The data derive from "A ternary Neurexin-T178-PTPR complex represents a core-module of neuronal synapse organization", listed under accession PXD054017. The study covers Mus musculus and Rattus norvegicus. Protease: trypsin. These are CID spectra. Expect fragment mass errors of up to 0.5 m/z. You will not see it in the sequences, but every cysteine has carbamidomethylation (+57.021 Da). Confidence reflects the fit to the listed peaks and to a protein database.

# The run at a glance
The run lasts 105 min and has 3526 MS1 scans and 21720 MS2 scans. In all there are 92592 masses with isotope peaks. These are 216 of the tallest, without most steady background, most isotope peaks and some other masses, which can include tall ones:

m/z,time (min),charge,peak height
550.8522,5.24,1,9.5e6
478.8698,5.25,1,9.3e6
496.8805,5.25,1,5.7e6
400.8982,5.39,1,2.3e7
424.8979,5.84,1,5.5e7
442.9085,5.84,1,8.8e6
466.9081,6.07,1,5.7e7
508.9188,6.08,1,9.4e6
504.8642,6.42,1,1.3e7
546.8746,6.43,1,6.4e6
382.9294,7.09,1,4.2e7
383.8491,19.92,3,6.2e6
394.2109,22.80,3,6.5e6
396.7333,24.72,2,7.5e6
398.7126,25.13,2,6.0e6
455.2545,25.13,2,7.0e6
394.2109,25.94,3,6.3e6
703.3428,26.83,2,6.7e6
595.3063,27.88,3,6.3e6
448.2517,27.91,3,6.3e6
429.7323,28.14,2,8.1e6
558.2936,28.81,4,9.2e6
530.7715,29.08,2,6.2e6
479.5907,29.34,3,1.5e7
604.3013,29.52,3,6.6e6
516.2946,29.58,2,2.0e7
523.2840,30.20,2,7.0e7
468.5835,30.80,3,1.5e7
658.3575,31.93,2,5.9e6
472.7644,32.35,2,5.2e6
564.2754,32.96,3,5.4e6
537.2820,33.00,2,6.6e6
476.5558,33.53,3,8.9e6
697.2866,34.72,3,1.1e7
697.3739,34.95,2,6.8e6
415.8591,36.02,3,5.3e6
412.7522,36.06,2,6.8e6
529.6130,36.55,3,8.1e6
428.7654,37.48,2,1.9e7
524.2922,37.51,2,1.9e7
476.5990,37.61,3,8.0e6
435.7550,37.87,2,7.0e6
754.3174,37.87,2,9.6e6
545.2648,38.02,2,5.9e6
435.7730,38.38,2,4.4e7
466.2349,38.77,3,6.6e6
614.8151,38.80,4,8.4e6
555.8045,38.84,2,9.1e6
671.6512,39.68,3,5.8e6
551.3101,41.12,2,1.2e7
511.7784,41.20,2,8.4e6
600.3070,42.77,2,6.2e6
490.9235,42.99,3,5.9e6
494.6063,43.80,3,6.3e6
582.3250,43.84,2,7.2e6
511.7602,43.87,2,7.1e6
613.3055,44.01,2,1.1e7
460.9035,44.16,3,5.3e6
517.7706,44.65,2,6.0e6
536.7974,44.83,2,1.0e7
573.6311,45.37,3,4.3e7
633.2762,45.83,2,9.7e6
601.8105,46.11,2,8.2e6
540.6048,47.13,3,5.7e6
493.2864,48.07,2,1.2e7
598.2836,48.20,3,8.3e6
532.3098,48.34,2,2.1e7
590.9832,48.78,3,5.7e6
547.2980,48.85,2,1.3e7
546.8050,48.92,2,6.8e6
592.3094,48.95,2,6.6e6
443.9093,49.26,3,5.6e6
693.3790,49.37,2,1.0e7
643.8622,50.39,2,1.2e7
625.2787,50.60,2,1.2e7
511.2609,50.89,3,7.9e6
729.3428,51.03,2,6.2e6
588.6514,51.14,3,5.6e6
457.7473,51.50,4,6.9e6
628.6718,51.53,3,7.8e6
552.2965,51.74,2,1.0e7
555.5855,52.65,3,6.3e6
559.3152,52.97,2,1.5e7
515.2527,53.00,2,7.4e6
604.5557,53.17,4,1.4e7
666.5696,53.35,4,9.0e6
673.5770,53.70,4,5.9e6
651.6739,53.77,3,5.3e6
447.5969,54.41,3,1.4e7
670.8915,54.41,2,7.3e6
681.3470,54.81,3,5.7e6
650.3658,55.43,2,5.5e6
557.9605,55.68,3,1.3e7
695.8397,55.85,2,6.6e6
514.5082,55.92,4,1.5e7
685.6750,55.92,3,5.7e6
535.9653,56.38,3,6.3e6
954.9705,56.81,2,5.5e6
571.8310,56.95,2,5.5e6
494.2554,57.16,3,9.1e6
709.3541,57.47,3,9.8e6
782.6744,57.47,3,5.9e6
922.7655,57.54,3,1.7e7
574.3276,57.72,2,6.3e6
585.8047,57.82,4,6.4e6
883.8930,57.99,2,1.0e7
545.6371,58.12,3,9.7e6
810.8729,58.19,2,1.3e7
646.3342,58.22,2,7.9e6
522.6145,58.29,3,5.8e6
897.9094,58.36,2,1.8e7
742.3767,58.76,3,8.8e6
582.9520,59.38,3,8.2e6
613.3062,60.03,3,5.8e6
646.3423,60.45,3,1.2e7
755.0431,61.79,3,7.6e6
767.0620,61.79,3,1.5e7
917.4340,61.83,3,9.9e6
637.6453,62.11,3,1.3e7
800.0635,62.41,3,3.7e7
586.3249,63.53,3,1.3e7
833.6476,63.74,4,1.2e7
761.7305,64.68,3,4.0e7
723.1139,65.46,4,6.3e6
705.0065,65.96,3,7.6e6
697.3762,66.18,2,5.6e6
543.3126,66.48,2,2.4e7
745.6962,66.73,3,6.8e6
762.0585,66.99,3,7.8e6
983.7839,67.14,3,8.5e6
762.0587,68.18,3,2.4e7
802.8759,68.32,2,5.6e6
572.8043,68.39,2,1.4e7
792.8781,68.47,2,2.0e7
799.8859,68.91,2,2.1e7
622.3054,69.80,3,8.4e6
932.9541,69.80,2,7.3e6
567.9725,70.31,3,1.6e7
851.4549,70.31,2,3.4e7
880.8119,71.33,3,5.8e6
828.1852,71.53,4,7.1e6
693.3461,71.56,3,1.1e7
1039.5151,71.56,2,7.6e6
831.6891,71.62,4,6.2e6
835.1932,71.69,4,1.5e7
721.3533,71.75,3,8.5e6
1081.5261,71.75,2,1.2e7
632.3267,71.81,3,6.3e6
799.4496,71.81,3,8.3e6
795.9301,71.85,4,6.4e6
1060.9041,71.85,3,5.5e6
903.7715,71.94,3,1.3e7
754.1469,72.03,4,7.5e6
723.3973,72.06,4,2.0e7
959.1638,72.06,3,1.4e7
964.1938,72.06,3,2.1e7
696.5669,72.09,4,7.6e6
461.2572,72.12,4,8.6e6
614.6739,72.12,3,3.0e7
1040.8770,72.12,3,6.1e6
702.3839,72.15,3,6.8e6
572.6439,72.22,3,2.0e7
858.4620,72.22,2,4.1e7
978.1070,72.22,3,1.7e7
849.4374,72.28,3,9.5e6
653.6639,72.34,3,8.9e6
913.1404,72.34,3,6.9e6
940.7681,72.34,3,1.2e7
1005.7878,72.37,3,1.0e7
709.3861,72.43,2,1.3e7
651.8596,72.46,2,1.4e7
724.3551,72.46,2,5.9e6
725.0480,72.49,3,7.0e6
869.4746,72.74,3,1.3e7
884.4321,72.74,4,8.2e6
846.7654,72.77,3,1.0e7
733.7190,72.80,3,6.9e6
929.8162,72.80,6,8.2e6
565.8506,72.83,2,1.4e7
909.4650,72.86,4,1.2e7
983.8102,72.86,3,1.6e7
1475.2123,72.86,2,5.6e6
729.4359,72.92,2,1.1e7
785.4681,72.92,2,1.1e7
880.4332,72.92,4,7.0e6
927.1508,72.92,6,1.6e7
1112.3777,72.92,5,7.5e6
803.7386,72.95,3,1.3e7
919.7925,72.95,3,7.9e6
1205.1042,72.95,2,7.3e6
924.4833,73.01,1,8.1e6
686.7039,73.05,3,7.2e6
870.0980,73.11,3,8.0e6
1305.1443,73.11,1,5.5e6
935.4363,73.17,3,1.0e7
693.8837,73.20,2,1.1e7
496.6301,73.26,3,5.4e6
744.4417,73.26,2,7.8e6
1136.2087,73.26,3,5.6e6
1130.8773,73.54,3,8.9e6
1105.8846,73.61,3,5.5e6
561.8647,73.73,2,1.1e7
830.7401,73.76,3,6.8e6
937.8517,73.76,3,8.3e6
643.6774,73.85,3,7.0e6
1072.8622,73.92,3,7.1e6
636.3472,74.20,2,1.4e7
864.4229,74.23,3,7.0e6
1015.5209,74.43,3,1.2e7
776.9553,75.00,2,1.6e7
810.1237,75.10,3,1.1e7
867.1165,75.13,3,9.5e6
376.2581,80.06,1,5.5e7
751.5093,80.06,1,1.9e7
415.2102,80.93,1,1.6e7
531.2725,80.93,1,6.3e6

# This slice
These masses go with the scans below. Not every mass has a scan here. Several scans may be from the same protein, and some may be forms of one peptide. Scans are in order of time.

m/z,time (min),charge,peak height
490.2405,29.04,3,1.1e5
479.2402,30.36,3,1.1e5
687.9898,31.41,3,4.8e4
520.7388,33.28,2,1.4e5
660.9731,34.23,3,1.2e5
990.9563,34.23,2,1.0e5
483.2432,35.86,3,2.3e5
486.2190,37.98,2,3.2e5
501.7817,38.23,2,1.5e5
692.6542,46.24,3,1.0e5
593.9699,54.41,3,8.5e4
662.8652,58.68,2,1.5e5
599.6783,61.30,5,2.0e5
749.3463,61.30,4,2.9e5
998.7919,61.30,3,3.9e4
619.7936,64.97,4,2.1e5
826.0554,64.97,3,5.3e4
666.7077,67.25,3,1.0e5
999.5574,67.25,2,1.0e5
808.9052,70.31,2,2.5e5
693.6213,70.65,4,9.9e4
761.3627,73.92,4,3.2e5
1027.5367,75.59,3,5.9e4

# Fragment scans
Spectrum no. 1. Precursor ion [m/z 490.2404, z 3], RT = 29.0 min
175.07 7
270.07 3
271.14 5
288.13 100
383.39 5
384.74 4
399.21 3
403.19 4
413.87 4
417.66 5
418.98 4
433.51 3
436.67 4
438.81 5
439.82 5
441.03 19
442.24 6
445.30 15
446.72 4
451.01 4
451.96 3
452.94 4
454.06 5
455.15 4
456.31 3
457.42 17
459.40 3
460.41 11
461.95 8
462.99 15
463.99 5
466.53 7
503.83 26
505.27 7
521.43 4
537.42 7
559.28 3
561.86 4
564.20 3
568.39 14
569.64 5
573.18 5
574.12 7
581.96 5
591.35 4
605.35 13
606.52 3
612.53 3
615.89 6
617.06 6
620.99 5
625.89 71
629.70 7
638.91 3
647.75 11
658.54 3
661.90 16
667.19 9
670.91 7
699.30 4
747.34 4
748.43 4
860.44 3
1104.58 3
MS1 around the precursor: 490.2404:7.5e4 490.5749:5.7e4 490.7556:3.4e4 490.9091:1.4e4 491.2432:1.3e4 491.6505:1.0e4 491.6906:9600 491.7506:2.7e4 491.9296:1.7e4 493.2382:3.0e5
Peak labels: y4 460.41, y5++ +D 288.13, y8++ +KRF 503.83, y9++ +E 568.39, y10++ +D 625.89, y11++ +M[+15.9949] 699.30, b4 462.99, b5 +K 591.35, b6 +R 747.34, b8++ +FD 505.27, b10++ +EA 605.35, b11++ +I 661.90, b4-H2O 445.30, b4 iso1 463.99
Ranking:
#1 AM[+15.9949]DEKRFDEAIK 99%
Source protein: ATP-dependent 6-phosphofructokinase, muscle type (Pfkm, P47857)

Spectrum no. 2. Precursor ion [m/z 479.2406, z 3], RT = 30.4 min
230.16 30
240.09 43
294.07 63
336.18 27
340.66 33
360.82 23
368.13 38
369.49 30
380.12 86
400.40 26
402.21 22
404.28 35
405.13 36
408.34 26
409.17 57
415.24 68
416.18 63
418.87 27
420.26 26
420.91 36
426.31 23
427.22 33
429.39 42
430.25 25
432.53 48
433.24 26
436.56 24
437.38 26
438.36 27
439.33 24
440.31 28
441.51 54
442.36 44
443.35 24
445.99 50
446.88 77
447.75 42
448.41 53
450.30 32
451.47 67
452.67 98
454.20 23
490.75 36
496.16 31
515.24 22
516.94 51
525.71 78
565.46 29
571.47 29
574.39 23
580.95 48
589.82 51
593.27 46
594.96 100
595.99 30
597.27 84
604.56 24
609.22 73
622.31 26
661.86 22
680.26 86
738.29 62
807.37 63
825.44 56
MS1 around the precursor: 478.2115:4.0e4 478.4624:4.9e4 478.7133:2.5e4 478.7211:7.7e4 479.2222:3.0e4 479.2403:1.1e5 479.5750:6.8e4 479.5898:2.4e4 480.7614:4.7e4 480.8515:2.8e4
Peak labels: y2 +M[+15.9949]K 294.07, y3 +D 409.17, y5 +IA 593.27, y6 +S 680.26, y6++ 340.66, y7++ +E 405.13, y9++ +KL 525.71, y10++ +Q 589.82, a2 230.16
Ranking:
#1 EQQKLESIADM[+15.9949]K 99%
Source protein: Vacuolar protein sorting-associated protein 45 (Vps45, P97390)

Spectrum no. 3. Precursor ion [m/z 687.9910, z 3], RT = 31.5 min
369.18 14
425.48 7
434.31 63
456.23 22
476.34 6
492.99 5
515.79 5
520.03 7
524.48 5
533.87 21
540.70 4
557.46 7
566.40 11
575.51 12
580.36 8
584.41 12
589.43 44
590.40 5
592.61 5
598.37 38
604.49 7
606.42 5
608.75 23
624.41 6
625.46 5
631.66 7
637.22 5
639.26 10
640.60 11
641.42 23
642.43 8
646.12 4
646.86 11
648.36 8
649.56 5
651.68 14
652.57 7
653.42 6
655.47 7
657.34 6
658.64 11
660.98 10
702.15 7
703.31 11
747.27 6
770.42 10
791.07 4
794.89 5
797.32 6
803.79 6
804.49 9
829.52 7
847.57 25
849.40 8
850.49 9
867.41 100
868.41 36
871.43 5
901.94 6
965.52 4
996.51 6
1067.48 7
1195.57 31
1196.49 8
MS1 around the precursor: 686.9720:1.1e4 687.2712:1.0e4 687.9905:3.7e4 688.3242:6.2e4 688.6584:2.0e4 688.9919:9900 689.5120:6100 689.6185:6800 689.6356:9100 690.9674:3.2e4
Peak labels: y3 +PPR 369.18, y4 +S 456.23, y5 +Q 584.41, y6 +G 641.42, y7 +E 770.42, y8 +P 867.41, y8++ 434.31, y9 +E 996.51, b4 476.34, b5 +Q 604.49, b6 +V 703.31, b8 +M[+15.9949]D 965.52, b9++ +T 533.87, b10 +E 1195.57, b10++ 598.37, b11++ +P 646.86, b14++ +EGQ 803.79, b15++ +S 847.57, y5-H2O 566.40, y8-H2O 849.40, b10-H2O++ 589.43, b7 or y15++ 850.49, y6 iso1 642.43, y8 iso1 868.41, b10 iso1 1196.49
Ranking:
#1 KM[+15.9949]SLQVM[+15.9949]DTEPEGQSPPR 99%
Source protein: Phospholipid phosphatase-related protein type 4 (Plppr4, Q7TME0)

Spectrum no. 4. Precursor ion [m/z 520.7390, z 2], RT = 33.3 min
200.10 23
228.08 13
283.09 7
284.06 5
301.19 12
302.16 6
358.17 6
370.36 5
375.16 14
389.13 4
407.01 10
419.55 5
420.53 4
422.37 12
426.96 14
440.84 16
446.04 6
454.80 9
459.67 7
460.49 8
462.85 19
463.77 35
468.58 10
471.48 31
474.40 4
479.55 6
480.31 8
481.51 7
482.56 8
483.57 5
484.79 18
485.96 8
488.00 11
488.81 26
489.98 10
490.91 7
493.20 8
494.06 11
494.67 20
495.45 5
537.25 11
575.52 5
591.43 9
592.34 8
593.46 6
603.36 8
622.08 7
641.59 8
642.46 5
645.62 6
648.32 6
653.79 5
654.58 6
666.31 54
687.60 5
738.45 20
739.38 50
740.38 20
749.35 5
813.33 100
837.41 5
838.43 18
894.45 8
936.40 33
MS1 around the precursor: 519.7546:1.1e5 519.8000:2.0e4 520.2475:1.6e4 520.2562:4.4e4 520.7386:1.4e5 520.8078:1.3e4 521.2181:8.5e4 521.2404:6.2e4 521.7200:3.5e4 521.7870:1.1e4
Peak labels: y3 +FQK 422.37, y4 +D 537.25, y5 +E 666.31, y6 +M[+15.9949] 813.33, y7++ +L 463.77, b2 +NL 228.08, b3 +M[+15.9949] 375.16, b7 894.45, y5-H2O 648.32, b3-NH3 358.17, b6-NH3 749.35, a2 200.10
Ranking:
#1 NLM[+15.9949]EDFQK 99%
Source protein: Vacuolar protein sorting-associated protein 45 (Vps45, P97390)

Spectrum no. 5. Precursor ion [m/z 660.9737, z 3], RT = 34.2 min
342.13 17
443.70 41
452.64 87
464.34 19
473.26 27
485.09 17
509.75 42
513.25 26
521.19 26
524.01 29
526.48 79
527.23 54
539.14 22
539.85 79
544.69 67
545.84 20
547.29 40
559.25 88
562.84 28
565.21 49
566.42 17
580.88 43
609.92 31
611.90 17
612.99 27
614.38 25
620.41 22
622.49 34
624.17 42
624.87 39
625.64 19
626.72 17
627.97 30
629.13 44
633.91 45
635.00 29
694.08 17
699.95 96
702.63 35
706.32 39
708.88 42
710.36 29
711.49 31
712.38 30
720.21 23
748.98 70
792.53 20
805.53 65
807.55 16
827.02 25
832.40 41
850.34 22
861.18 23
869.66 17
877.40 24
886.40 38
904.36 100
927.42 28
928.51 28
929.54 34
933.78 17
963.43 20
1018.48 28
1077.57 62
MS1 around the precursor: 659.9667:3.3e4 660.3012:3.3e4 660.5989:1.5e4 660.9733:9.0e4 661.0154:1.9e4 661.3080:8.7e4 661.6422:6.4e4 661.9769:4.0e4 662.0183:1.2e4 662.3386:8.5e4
Peak labels: y5 559.25, y6 +M[+15.9949] 706.32, y8 +PT 904.36, y9 +N 1018.48, y9++ 509.75, y13++ 708.88, y17+++ 624.17, b5 565.21, b8 +PST 850.34, b9 +L 963.43, b10++ +N 539.14, b9-H2O++ 473.26
Ranking:
#1 [-17.0265]-QHSQTPSTLNPTM[+15.9949]PASER 99%
Source protein: Ras/Rap GTPase-activating protein SynGAP (Syngap1, F6SEU4)

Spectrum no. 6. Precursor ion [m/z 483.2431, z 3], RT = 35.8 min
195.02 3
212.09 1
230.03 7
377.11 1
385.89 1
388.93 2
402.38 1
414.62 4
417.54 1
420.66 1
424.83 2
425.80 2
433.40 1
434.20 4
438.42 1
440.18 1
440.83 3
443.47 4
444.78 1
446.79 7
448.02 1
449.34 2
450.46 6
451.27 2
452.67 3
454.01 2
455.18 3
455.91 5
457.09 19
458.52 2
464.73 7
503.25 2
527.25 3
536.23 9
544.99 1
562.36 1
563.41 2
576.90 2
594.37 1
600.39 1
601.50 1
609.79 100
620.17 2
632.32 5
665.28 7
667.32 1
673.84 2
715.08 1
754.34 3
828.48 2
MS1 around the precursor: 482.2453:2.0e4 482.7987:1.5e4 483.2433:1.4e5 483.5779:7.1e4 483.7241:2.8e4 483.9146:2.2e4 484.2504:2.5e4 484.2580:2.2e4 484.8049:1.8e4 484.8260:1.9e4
Peak labels: y5 632.32, y7++ +PV 414.62, y9++ +EN 536.23, y10++ +F 609.79, y11++ +Q 673.84, b2 +TQ 230.03, y9-H2O++ 527.25
Ranking:
#1 TQFENPVEEAKR 99%
Source protein: Membrane-associated guanylate kinase, WW and PDZ domain-containing protein 3 (Magi3, Q9EQJ9)

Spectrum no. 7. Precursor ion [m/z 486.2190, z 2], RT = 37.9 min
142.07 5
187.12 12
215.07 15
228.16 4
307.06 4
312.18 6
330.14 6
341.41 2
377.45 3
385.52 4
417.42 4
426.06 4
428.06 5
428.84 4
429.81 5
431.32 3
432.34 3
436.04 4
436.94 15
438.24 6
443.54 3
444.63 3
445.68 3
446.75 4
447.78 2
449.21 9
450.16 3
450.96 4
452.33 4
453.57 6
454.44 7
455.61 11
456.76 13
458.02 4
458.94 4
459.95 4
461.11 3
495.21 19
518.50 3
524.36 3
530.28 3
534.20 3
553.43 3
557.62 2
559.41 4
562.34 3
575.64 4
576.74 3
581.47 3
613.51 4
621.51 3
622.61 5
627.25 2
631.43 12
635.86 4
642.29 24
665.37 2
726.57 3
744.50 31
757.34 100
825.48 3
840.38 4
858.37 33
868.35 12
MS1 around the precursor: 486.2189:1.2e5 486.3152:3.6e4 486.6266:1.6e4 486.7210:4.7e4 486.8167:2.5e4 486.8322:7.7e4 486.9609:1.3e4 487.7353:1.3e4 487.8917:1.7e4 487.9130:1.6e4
Peak labels: y2 +CK 307.06, y3 +M 438.24, y4 +G 495.21, y5 +F 642.29, y6 +D 757.34, y7 +T 858.37, b2 +IT 215.07, b3 +D 330.14, b5 +FG 534.20, b6 +M 665.37, b7 +C 825.48, y7-H2O 840.38, b3-H2O 312.18, a2 187.12, a4 449.21
Ranking:
#1 ITDFGMCK 99%
Source protein: Protein kinase C gamma type (Prkcg, P63318)

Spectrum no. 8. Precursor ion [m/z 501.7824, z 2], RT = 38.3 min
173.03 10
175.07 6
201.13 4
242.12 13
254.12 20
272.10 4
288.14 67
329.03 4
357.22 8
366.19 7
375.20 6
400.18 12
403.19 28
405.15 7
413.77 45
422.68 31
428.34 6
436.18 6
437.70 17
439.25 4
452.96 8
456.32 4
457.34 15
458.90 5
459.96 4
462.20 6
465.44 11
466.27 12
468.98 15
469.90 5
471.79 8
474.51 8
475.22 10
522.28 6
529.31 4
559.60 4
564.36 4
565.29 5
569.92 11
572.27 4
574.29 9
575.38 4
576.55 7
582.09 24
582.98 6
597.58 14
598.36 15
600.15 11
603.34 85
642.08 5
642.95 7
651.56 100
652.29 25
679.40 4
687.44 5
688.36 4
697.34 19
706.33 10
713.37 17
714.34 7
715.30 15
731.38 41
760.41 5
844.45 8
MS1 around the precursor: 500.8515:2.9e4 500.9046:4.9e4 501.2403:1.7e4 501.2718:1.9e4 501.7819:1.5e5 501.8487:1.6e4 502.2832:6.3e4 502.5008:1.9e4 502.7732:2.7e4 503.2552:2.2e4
Peak labels: y1 +R 175.07, y2 +I 288.14, y3 +D 403.19, y5 +TV 603.34, y6 +Q 731.38, y6++ 366.19, y7 +L 844.45, y7++ 422.68, y8++ +S 466.27, b3 +ASL 272.10, b4 +Q 400.18, b6 +TV 600.15, b7 +D 715.30, y6-H2O 713.37, y6-H2O++ 357.22, y7-H2O++ 413.77, y8-H2O++ 457.34, b3-H2O 254.12, b7-H2O 697.34, a6 572.27
Ranking:
#1 ASLQTVDIR 98%
Source protein: Transient receptor potential cation channel subfamily M member 3 (Trpm3, J9SQF3) (or a close relative)

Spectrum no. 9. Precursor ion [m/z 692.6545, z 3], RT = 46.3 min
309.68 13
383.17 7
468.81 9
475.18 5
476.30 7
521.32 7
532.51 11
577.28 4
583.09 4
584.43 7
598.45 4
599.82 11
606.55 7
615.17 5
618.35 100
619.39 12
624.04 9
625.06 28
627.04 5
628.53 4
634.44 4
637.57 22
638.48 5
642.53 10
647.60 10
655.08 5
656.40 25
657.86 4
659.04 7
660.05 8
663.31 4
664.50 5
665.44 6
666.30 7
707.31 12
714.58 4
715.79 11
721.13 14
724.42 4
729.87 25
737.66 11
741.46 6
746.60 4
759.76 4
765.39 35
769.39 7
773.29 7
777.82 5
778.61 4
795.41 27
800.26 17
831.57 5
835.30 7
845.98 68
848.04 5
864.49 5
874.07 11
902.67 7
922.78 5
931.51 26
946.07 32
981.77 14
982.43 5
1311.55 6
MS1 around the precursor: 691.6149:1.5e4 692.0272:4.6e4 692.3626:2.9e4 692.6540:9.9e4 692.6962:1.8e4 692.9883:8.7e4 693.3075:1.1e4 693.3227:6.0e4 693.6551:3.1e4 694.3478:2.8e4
Peak labels: y5 521.32, y6 +P 618.35, y6++ 309.68, y7 +F 765.39, y7++ 383.17, y8 +V 864.49, y14++ 800.26, y15++ +F 874.07, y16++ +D 931.51, y17++ +T 981.77, b11 1311.55, b11++ 656.40, b12++ +F 729.87, b6-H2O 663.31, y6 iso1 619.39
Ranking:
#1 ITDFGM[+15.9949]CKENVFPGSTTR 90%
Source protein: Protein kinase C gamma type (Prkcg, P63318)

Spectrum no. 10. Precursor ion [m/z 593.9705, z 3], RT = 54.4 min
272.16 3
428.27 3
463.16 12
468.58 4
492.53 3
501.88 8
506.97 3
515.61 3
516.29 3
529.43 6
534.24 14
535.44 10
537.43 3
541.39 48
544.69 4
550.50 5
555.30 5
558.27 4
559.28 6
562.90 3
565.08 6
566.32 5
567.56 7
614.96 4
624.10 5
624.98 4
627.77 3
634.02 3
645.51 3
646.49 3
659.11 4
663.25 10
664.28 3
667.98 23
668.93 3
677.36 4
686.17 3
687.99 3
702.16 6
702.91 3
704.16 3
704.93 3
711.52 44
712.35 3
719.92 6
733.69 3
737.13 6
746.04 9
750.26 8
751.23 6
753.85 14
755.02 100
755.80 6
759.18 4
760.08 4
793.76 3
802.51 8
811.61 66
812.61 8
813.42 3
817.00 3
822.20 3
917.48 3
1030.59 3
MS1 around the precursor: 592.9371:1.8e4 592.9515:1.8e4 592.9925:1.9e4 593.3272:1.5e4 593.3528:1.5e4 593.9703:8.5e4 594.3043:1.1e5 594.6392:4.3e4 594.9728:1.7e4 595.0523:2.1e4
Peak labels: y4 463.16, y5 +A 534.24, y6 +E 663.25, y7 +S 750.26, y12++ 667.98, y13++ +S 711.52, y14++ +S 755.02, y15++ +L 811.61, y15+++ 541.39, b3 +SAL 272.16, b9 917.48, b10 +L 1030.59, y14-H2O++ 746.04, b8 or y15-H2O++ 802.51, y6 iso1 664.28
Ranking:
#1 SALSSSLRDLSEAGLHH 99%
Source protein: IQ motif and Sec7 domain ArfGEF 1 (Iqsec1, A0A8L2R061, Rattus norvegicus)

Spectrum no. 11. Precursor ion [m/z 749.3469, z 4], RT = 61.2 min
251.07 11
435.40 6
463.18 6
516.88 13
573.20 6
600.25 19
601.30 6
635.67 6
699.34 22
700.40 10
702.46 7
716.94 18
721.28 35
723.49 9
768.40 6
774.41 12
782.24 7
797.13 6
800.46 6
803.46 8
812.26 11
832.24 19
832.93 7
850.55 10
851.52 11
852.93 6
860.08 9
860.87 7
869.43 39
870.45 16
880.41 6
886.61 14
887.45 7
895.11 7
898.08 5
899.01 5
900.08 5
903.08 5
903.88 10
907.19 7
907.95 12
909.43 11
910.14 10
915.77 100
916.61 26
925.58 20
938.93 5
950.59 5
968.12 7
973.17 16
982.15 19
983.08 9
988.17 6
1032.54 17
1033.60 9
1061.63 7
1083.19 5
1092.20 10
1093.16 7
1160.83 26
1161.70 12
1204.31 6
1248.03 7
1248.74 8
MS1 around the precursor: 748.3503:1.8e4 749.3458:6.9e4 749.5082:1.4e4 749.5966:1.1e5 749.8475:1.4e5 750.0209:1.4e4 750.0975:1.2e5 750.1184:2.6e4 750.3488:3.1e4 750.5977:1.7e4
Peak labels: y4 463.18, y5 +H 600.25, y6 +V 699.34, y7 +L 812.26, y8 +G 869.43, y8++ 435.40, y9 +Y 1032.54, y9++ 516.88, y15++ 850.55, y16++ +D 907.95, y17++ +C 988.17, y18++ +F 1061.63, y20++ +PT 1160.83, y21++ +S 1204.31, y22++ +S 1248.03, y22+++ 832.24, y23+++ +Y 886.61, y24+++ +S 915.77, b2 +LH 251.07, b12++ 716.94, b16++ 925.58, b17++ +L 982.15, b19++ +YG 1092.20, b15-H2O++ 860.08, b17-H2O++ 973.17, y5 iso1 601.30, y6 iso1 700.40, y8 iso1 870.45, y9 iso1 1033.60
Ranking:
#1 LHSYSSPTFCDHCGSLLYGLVHQGMK 99%
Source protein: Protein kinase C gamma type (Prkcg, P63318)

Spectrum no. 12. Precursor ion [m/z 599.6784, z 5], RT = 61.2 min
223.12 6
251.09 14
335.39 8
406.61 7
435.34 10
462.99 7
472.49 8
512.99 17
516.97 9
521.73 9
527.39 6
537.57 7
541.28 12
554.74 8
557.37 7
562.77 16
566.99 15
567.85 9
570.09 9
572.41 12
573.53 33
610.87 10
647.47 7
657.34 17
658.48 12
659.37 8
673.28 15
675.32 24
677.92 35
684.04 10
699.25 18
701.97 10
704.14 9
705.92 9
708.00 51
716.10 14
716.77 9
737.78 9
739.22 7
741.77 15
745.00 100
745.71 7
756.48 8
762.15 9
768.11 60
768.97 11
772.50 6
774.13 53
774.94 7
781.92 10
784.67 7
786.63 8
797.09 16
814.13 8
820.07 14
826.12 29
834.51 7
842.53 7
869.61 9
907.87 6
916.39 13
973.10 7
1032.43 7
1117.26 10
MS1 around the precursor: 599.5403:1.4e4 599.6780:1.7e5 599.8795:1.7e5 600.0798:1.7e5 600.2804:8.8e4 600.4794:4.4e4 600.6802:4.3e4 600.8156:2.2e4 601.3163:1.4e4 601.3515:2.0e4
The same neutral mass as scan 11, at another charge and at about the same time. Recurring here: that scan's b12++, y4, y6, y8, y8++, y9, y9++ and y16++.
Peak labels: y4 462.99, y6 +VH 699.25, y7++ +L 406.61, y8 +G 869.61, y8++ 435.34, y9 +Y 1032.43, y9++ 516.97, y10++ +L 573.53, y13++ +GSL 701.97, y14++ +C 781.92, y14+++ 521.73, y16++ +DH 907.87, y18+++ +FC 708.00, y19+++ +T 741.77, y20+++ +P 774.13, b2 +LH 251.09, b6 675.32, b7 +P 772.50, b12++ 716.77, b6-H2O 657.34, b16-H2O++ 916.39, b17-H2O++ 973.10, a2 223.12
Ranking:
#1 LHSYSSPTFCDHCGSLLYGLVHQGMK 99%
Source protein: Protein kinase C gamma type (Prkcg, P63318)

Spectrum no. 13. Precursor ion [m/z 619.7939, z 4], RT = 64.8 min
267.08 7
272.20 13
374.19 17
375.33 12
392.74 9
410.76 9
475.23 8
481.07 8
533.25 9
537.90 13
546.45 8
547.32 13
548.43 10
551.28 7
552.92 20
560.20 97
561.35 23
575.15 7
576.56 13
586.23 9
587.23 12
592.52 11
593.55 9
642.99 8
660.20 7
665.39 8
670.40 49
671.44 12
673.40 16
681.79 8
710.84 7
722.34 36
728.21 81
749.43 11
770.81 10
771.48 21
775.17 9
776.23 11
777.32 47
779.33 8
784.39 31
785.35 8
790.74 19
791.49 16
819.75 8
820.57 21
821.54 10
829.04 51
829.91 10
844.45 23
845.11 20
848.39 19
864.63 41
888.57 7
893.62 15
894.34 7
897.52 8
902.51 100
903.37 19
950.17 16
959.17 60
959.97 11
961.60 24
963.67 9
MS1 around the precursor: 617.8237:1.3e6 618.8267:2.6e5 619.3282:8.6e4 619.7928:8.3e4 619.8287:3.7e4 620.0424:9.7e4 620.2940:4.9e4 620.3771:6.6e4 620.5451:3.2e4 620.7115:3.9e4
Peak labels: y4 374.19, y5 +W 560.20, y6 +I 673.40, y7 +F 820.57, y7++ 410.76, y12++ 710.84, y13++ +C 790.74, y14++ +F 864.63, y16++ +PT 963.67, y18+++ +KQ 728.21, b4 551.28, b6 +PT 749.43, b12++ 771.48, b13++ +D 829.04, b14++ +F 902.51, b15++ +I 959.17, b4-H2O 533.25, b13-H2O++ 819.75, a2 267.08, y19+++ or b19+++ 777.32, y5 iso1 561.35, y7 iso1 821.54
Ranking:
#1 FFKQPTFCSHCTDFIWGIGK 99%
Source protein: Protein kinase C gamma type (Prkcg, P63318)

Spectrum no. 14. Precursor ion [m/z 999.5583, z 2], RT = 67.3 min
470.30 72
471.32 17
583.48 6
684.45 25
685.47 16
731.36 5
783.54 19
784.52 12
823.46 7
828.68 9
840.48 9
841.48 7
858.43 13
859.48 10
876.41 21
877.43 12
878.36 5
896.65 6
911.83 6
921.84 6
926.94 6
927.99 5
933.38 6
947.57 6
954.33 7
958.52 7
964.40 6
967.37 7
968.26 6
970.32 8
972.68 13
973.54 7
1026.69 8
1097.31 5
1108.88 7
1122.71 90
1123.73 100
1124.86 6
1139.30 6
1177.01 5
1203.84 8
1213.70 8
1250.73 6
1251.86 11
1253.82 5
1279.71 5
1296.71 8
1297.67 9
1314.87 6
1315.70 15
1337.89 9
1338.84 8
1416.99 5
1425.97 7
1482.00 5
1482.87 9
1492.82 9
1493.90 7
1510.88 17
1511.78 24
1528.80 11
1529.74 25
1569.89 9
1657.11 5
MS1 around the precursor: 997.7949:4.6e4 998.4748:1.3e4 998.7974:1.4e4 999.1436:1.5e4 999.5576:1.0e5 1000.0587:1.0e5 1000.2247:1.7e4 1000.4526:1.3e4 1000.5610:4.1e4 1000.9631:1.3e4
Peak labels: y4 470.30, y5 +I 583.48, y6 +T 684.45, y7 +V 783.54, y8 +L 896.65, y10 +PE 1122.71, y11 +Q 1250.73, y12 +S 1337.89, y14 +GS 1482.00, y16++ +SS 828.68, b10 876.41, b16 1528.80, b9-NH3 731.36, b10-H2O 858.43, b14-H2O 1296.71, b14-NH3 1297.67, b16-H2O 1510.88, b16-NH3 1511.78, y4 iso1 471.32, y7 iso1 784.52, b10 iso1 877.43, y12 iso1 1338.84
Ranking:
#1 ASLASSGSSQPELVTIPLIK 99%
Source protein: Membrane-associated guanylate kinase, WW and PDZ domain-containing protein 3 (Magi3, Q9EQJ9)

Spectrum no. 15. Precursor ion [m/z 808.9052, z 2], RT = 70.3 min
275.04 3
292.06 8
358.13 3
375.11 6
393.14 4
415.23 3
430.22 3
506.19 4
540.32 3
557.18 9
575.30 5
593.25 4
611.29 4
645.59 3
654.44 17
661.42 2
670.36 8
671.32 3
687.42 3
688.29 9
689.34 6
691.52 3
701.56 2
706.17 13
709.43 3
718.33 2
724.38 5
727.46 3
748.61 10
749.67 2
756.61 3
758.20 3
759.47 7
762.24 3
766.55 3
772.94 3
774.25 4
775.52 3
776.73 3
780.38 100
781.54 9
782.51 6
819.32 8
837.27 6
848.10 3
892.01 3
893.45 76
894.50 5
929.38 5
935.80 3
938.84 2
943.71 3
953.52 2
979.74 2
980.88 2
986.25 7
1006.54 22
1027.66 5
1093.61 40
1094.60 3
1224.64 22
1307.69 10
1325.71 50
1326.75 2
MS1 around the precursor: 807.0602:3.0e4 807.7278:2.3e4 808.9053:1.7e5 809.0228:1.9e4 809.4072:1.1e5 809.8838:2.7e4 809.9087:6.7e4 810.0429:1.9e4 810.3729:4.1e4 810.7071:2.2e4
Peak labels: y6 780.38, y7 +L 893.45, y8 +I 1006.54, y9 +S 1093.61, y10 +M 1224.64, y11 +T 1325.71, y12++ +Q 727.46, b2 +YQ 292.06, b3 +T 393.14, b5 +MS 611.29, b6 +I 724.38, b7 +L 837.27, y11-H2O++ 654.44, b2-NH3 275.04, b3-H2O 375.11, b4-H2O 506.19, b5-H2O 593.25, b6-H2O 706.17, b7-H2O 819.32, b11 or y11-H2O 1307.69, y6 iso1 781.54, y7 iso1 894.50, y9 iso1 1094.60, y11 iso1 1326.75
Ranking:
#1 YQTMSILPMELYK 99%
Source protein: Ras/Rap GTPase-activating protein SynGAP (Syngap1, F6SEU4)

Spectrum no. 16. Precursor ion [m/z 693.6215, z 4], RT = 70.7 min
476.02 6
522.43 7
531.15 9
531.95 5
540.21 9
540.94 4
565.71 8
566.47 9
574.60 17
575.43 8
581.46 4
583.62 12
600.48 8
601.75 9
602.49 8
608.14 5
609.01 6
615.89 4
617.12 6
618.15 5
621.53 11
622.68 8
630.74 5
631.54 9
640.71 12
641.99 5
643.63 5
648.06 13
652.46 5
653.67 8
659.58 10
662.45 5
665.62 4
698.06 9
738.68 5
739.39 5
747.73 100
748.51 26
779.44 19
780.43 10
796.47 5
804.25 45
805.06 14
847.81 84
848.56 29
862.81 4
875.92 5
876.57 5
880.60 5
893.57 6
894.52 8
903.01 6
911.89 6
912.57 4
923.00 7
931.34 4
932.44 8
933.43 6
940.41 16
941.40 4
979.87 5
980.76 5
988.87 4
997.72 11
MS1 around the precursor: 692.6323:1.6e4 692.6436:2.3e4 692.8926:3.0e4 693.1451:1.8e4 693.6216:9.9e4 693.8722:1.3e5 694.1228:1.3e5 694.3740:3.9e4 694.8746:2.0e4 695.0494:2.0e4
Peak labels: y5 600.48, y13++ 747.73, y14++ +I 804.25, y15++ +S 847.81, y15+++ 565.71, y17++ +GQ 940.41, b8 779.44, b9 +N 893.57, y12++ or y19+++ 698.06, b8 iso1 780.43
Ranking:
#1 VGDHISAVNGQSIVDLSHDNIVQLIK 90%
Source protein: Membrane-associated guanylate kinase, WW and PDZ domain-containing protein 3 (Magi3, Q9EQJ9)

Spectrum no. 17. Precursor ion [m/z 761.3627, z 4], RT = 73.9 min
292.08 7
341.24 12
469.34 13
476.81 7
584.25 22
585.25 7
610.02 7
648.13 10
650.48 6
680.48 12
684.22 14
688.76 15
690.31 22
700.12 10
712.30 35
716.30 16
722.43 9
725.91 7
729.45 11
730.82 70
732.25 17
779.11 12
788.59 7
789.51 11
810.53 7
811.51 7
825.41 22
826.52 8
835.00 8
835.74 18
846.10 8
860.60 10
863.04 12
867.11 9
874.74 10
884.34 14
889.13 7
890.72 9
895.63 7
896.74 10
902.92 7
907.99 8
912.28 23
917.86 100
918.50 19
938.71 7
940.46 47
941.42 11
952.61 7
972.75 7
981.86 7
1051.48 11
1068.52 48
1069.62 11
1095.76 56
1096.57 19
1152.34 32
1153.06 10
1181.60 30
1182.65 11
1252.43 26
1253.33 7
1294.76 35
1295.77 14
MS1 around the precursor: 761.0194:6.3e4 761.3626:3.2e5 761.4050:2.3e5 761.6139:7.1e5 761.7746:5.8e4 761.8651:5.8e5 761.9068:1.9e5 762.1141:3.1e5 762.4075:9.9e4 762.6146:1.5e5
Peak labels: y5 690.31, y6 +V 789.51, y7 +Y 952.61, y7++ 476.81, y10++ +FAE 650.48, y12++ +KE 779.11, y13++ +Y 860.60, y17++ 1095.76, y17+++ 730.82, y20++ +SIL 1252.43, y21+++ +M[+15.9949] 884.34, y22+++ +T 917.86, b2 +YQ 292.08, y14-H2O++ 907.99, b6-H2O 722.43, a6 712.30, a7 825.41, y18++ or y9 1152.34
Ranking:
#1 YQTM[+15.9949]SILPMELYKEFAEYVTNHYR 98%
Source protein: Ras/Rap GTPase-activating protein SynGAP (Syngap1, F6SEU4)

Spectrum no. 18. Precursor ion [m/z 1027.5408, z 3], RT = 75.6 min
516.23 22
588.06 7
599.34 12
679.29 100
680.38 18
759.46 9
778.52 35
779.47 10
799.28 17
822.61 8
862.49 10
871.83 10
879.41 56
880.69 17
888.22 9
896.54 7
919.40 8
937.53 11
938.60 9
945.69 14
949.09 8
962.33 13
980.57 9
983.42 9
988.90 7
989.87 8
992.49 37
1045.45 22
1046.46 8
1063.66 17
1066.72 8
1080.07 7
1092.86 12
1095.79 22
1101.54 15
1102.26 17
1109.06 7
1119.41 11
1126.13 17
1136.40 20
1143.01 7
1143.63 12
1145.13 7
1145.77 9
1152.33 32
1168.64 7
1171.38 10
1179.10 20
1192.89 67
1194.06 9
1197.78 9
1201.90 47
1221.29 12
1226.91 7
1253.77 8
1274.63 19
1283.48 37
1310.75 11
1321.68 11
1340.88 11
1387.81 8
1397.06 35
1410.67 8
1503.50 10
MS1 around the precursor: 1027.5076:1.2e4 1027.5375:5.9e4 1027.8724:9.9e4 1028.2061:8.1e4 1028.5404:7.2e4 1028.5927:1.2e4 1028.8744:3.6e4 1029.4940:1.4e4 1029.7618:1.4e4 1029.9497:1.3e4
Peak labels: y4 516.23, y5 +Y 679.29, y6 +V 778.52, y7 +T 879.41, y8 +L 992.49, y11 +EEA 1321.68, y21++ 1179.10, b8 937.53, b10++ +FI 599.34, b11 +I 1310.75, b16++ 880.69, b20++ 1101.54, b21++ +T 1152.33, b22++ +V 1201.90, b23++ +Y 1283.48, b25++ +NL 1397.06, b8-H2O 919.40, b21-H2O++ 1143.01, b25-H2O++ 1387.81, b19++ or y9-H2O 1045.45, y9 or y19-H2O++ 1063.66, y5 iso1 680.38, y6 iso1 779.47
Ranking:
#1 DRPQDIIVFIIGGATYEEALTVYNLNR 99%
Source protein: Vacuolar protein sorting-associated protein 45 (Vps45, P97390)

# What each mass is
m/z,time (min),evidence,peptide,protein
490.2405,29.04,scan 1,AM[+15.9949]DEKRFDEAIK,Pfkm
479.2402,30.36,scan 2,EQQKLESIADM[+15.9949]K,Vps45
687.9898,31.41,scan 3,KM[+15.9949]SLQVM[+15.9949]DTEPEGQSPPR,Plppr4
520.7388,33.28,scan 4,NLM[+15.9949]EDFQK,Vps45
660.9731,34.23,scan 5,[-17.0265]-QHSQTPSTLNPTM[+15.9949]PASER,Syngap1
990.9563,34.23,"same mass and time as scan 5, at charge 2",[-17.0265]-QHSQTPSTLNPTM[+15.9949]PASER,Syngap1
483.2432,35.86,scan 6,TQFENPVEEAKR,Magi3
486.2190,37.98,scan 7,ITDFGMCK,Prkcg
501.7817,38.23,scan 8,ASLQTVDIR,Trpm3 (or a close relative)
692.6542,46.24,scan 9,ITDFGM[+15.9949]CKENVFPGSTTR,Prkcg
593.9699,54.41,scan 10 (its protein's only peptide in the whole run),SALSSSLRDLSEAGLHH,Iqsec1 (rests on one peptide)
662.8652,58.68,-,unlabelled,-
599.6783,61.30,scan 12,LHSYSSPTFCDHCGSLLYGLVHQGMK,Prkcg
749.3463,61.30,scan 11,LHSYSSPTFCDHCGSLLYGLVHQGMK,Prkcg
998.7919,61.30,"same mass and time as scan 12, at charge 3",LHSYSSPTFCDHCGSLLYGLVHQGMK,Prkcg
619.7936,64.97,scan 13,FFKQPTFCSHCTDFIWGIGK,Prkcg
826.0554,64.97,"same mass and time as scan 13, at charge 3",FFKQPTFCSHCTDFIWGIGK,Prkcg
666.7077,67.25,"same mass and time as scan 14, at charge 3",ASLASSGSSQPELVTIPLIK,Magi3
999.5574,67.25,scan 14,ASLASSGSSQPELVTIPLIK,Magi3
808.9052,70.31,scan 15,YQTMSILPMELYK,Syngap1
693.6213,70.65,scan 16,VGDHISAVNGQSIVDLSHDNIVQLIK,Magi3
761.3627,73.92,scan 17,YQTM[+15.9949]SILPMELYKEFAEYVTNHYR,Syngap1
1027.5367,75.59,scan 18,DRPQDIIVFIIGGATYEEALTVYNLNR,Vps45

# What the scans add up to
- Scans 2, 4 and 18: 3 peptides of Vacuolar protein sorting-associated protein 45 (Vps45, P97390). These scans cover residues 289-296, 301-312 and 497-523 of its 570 residues.
- Scans 5, 15 and 17: 3 peptides of Ras/Rap GTPase-activating protein SynGAP (Syngap1, F6SEU4). These scans cover residues 406-429 and 1133-1150 of its 1340 residues.
- Scans 6, 14 and 16: 3 peptides of Membrane-associated guanylate kinase, WW and PDZ domain-containing protein 3 (Magi3, Q9EQJ9). These scans cover residues 368-379, 567-586 and 900-925 of its 1476 residues.
- Scans 7, 9, 11, 12 and 13: 4 peptides of Protein kinase C gamma type (Prkcg, P63318). These scans cover residues 42-61, 105-130 and 496-513 of its 697 residues.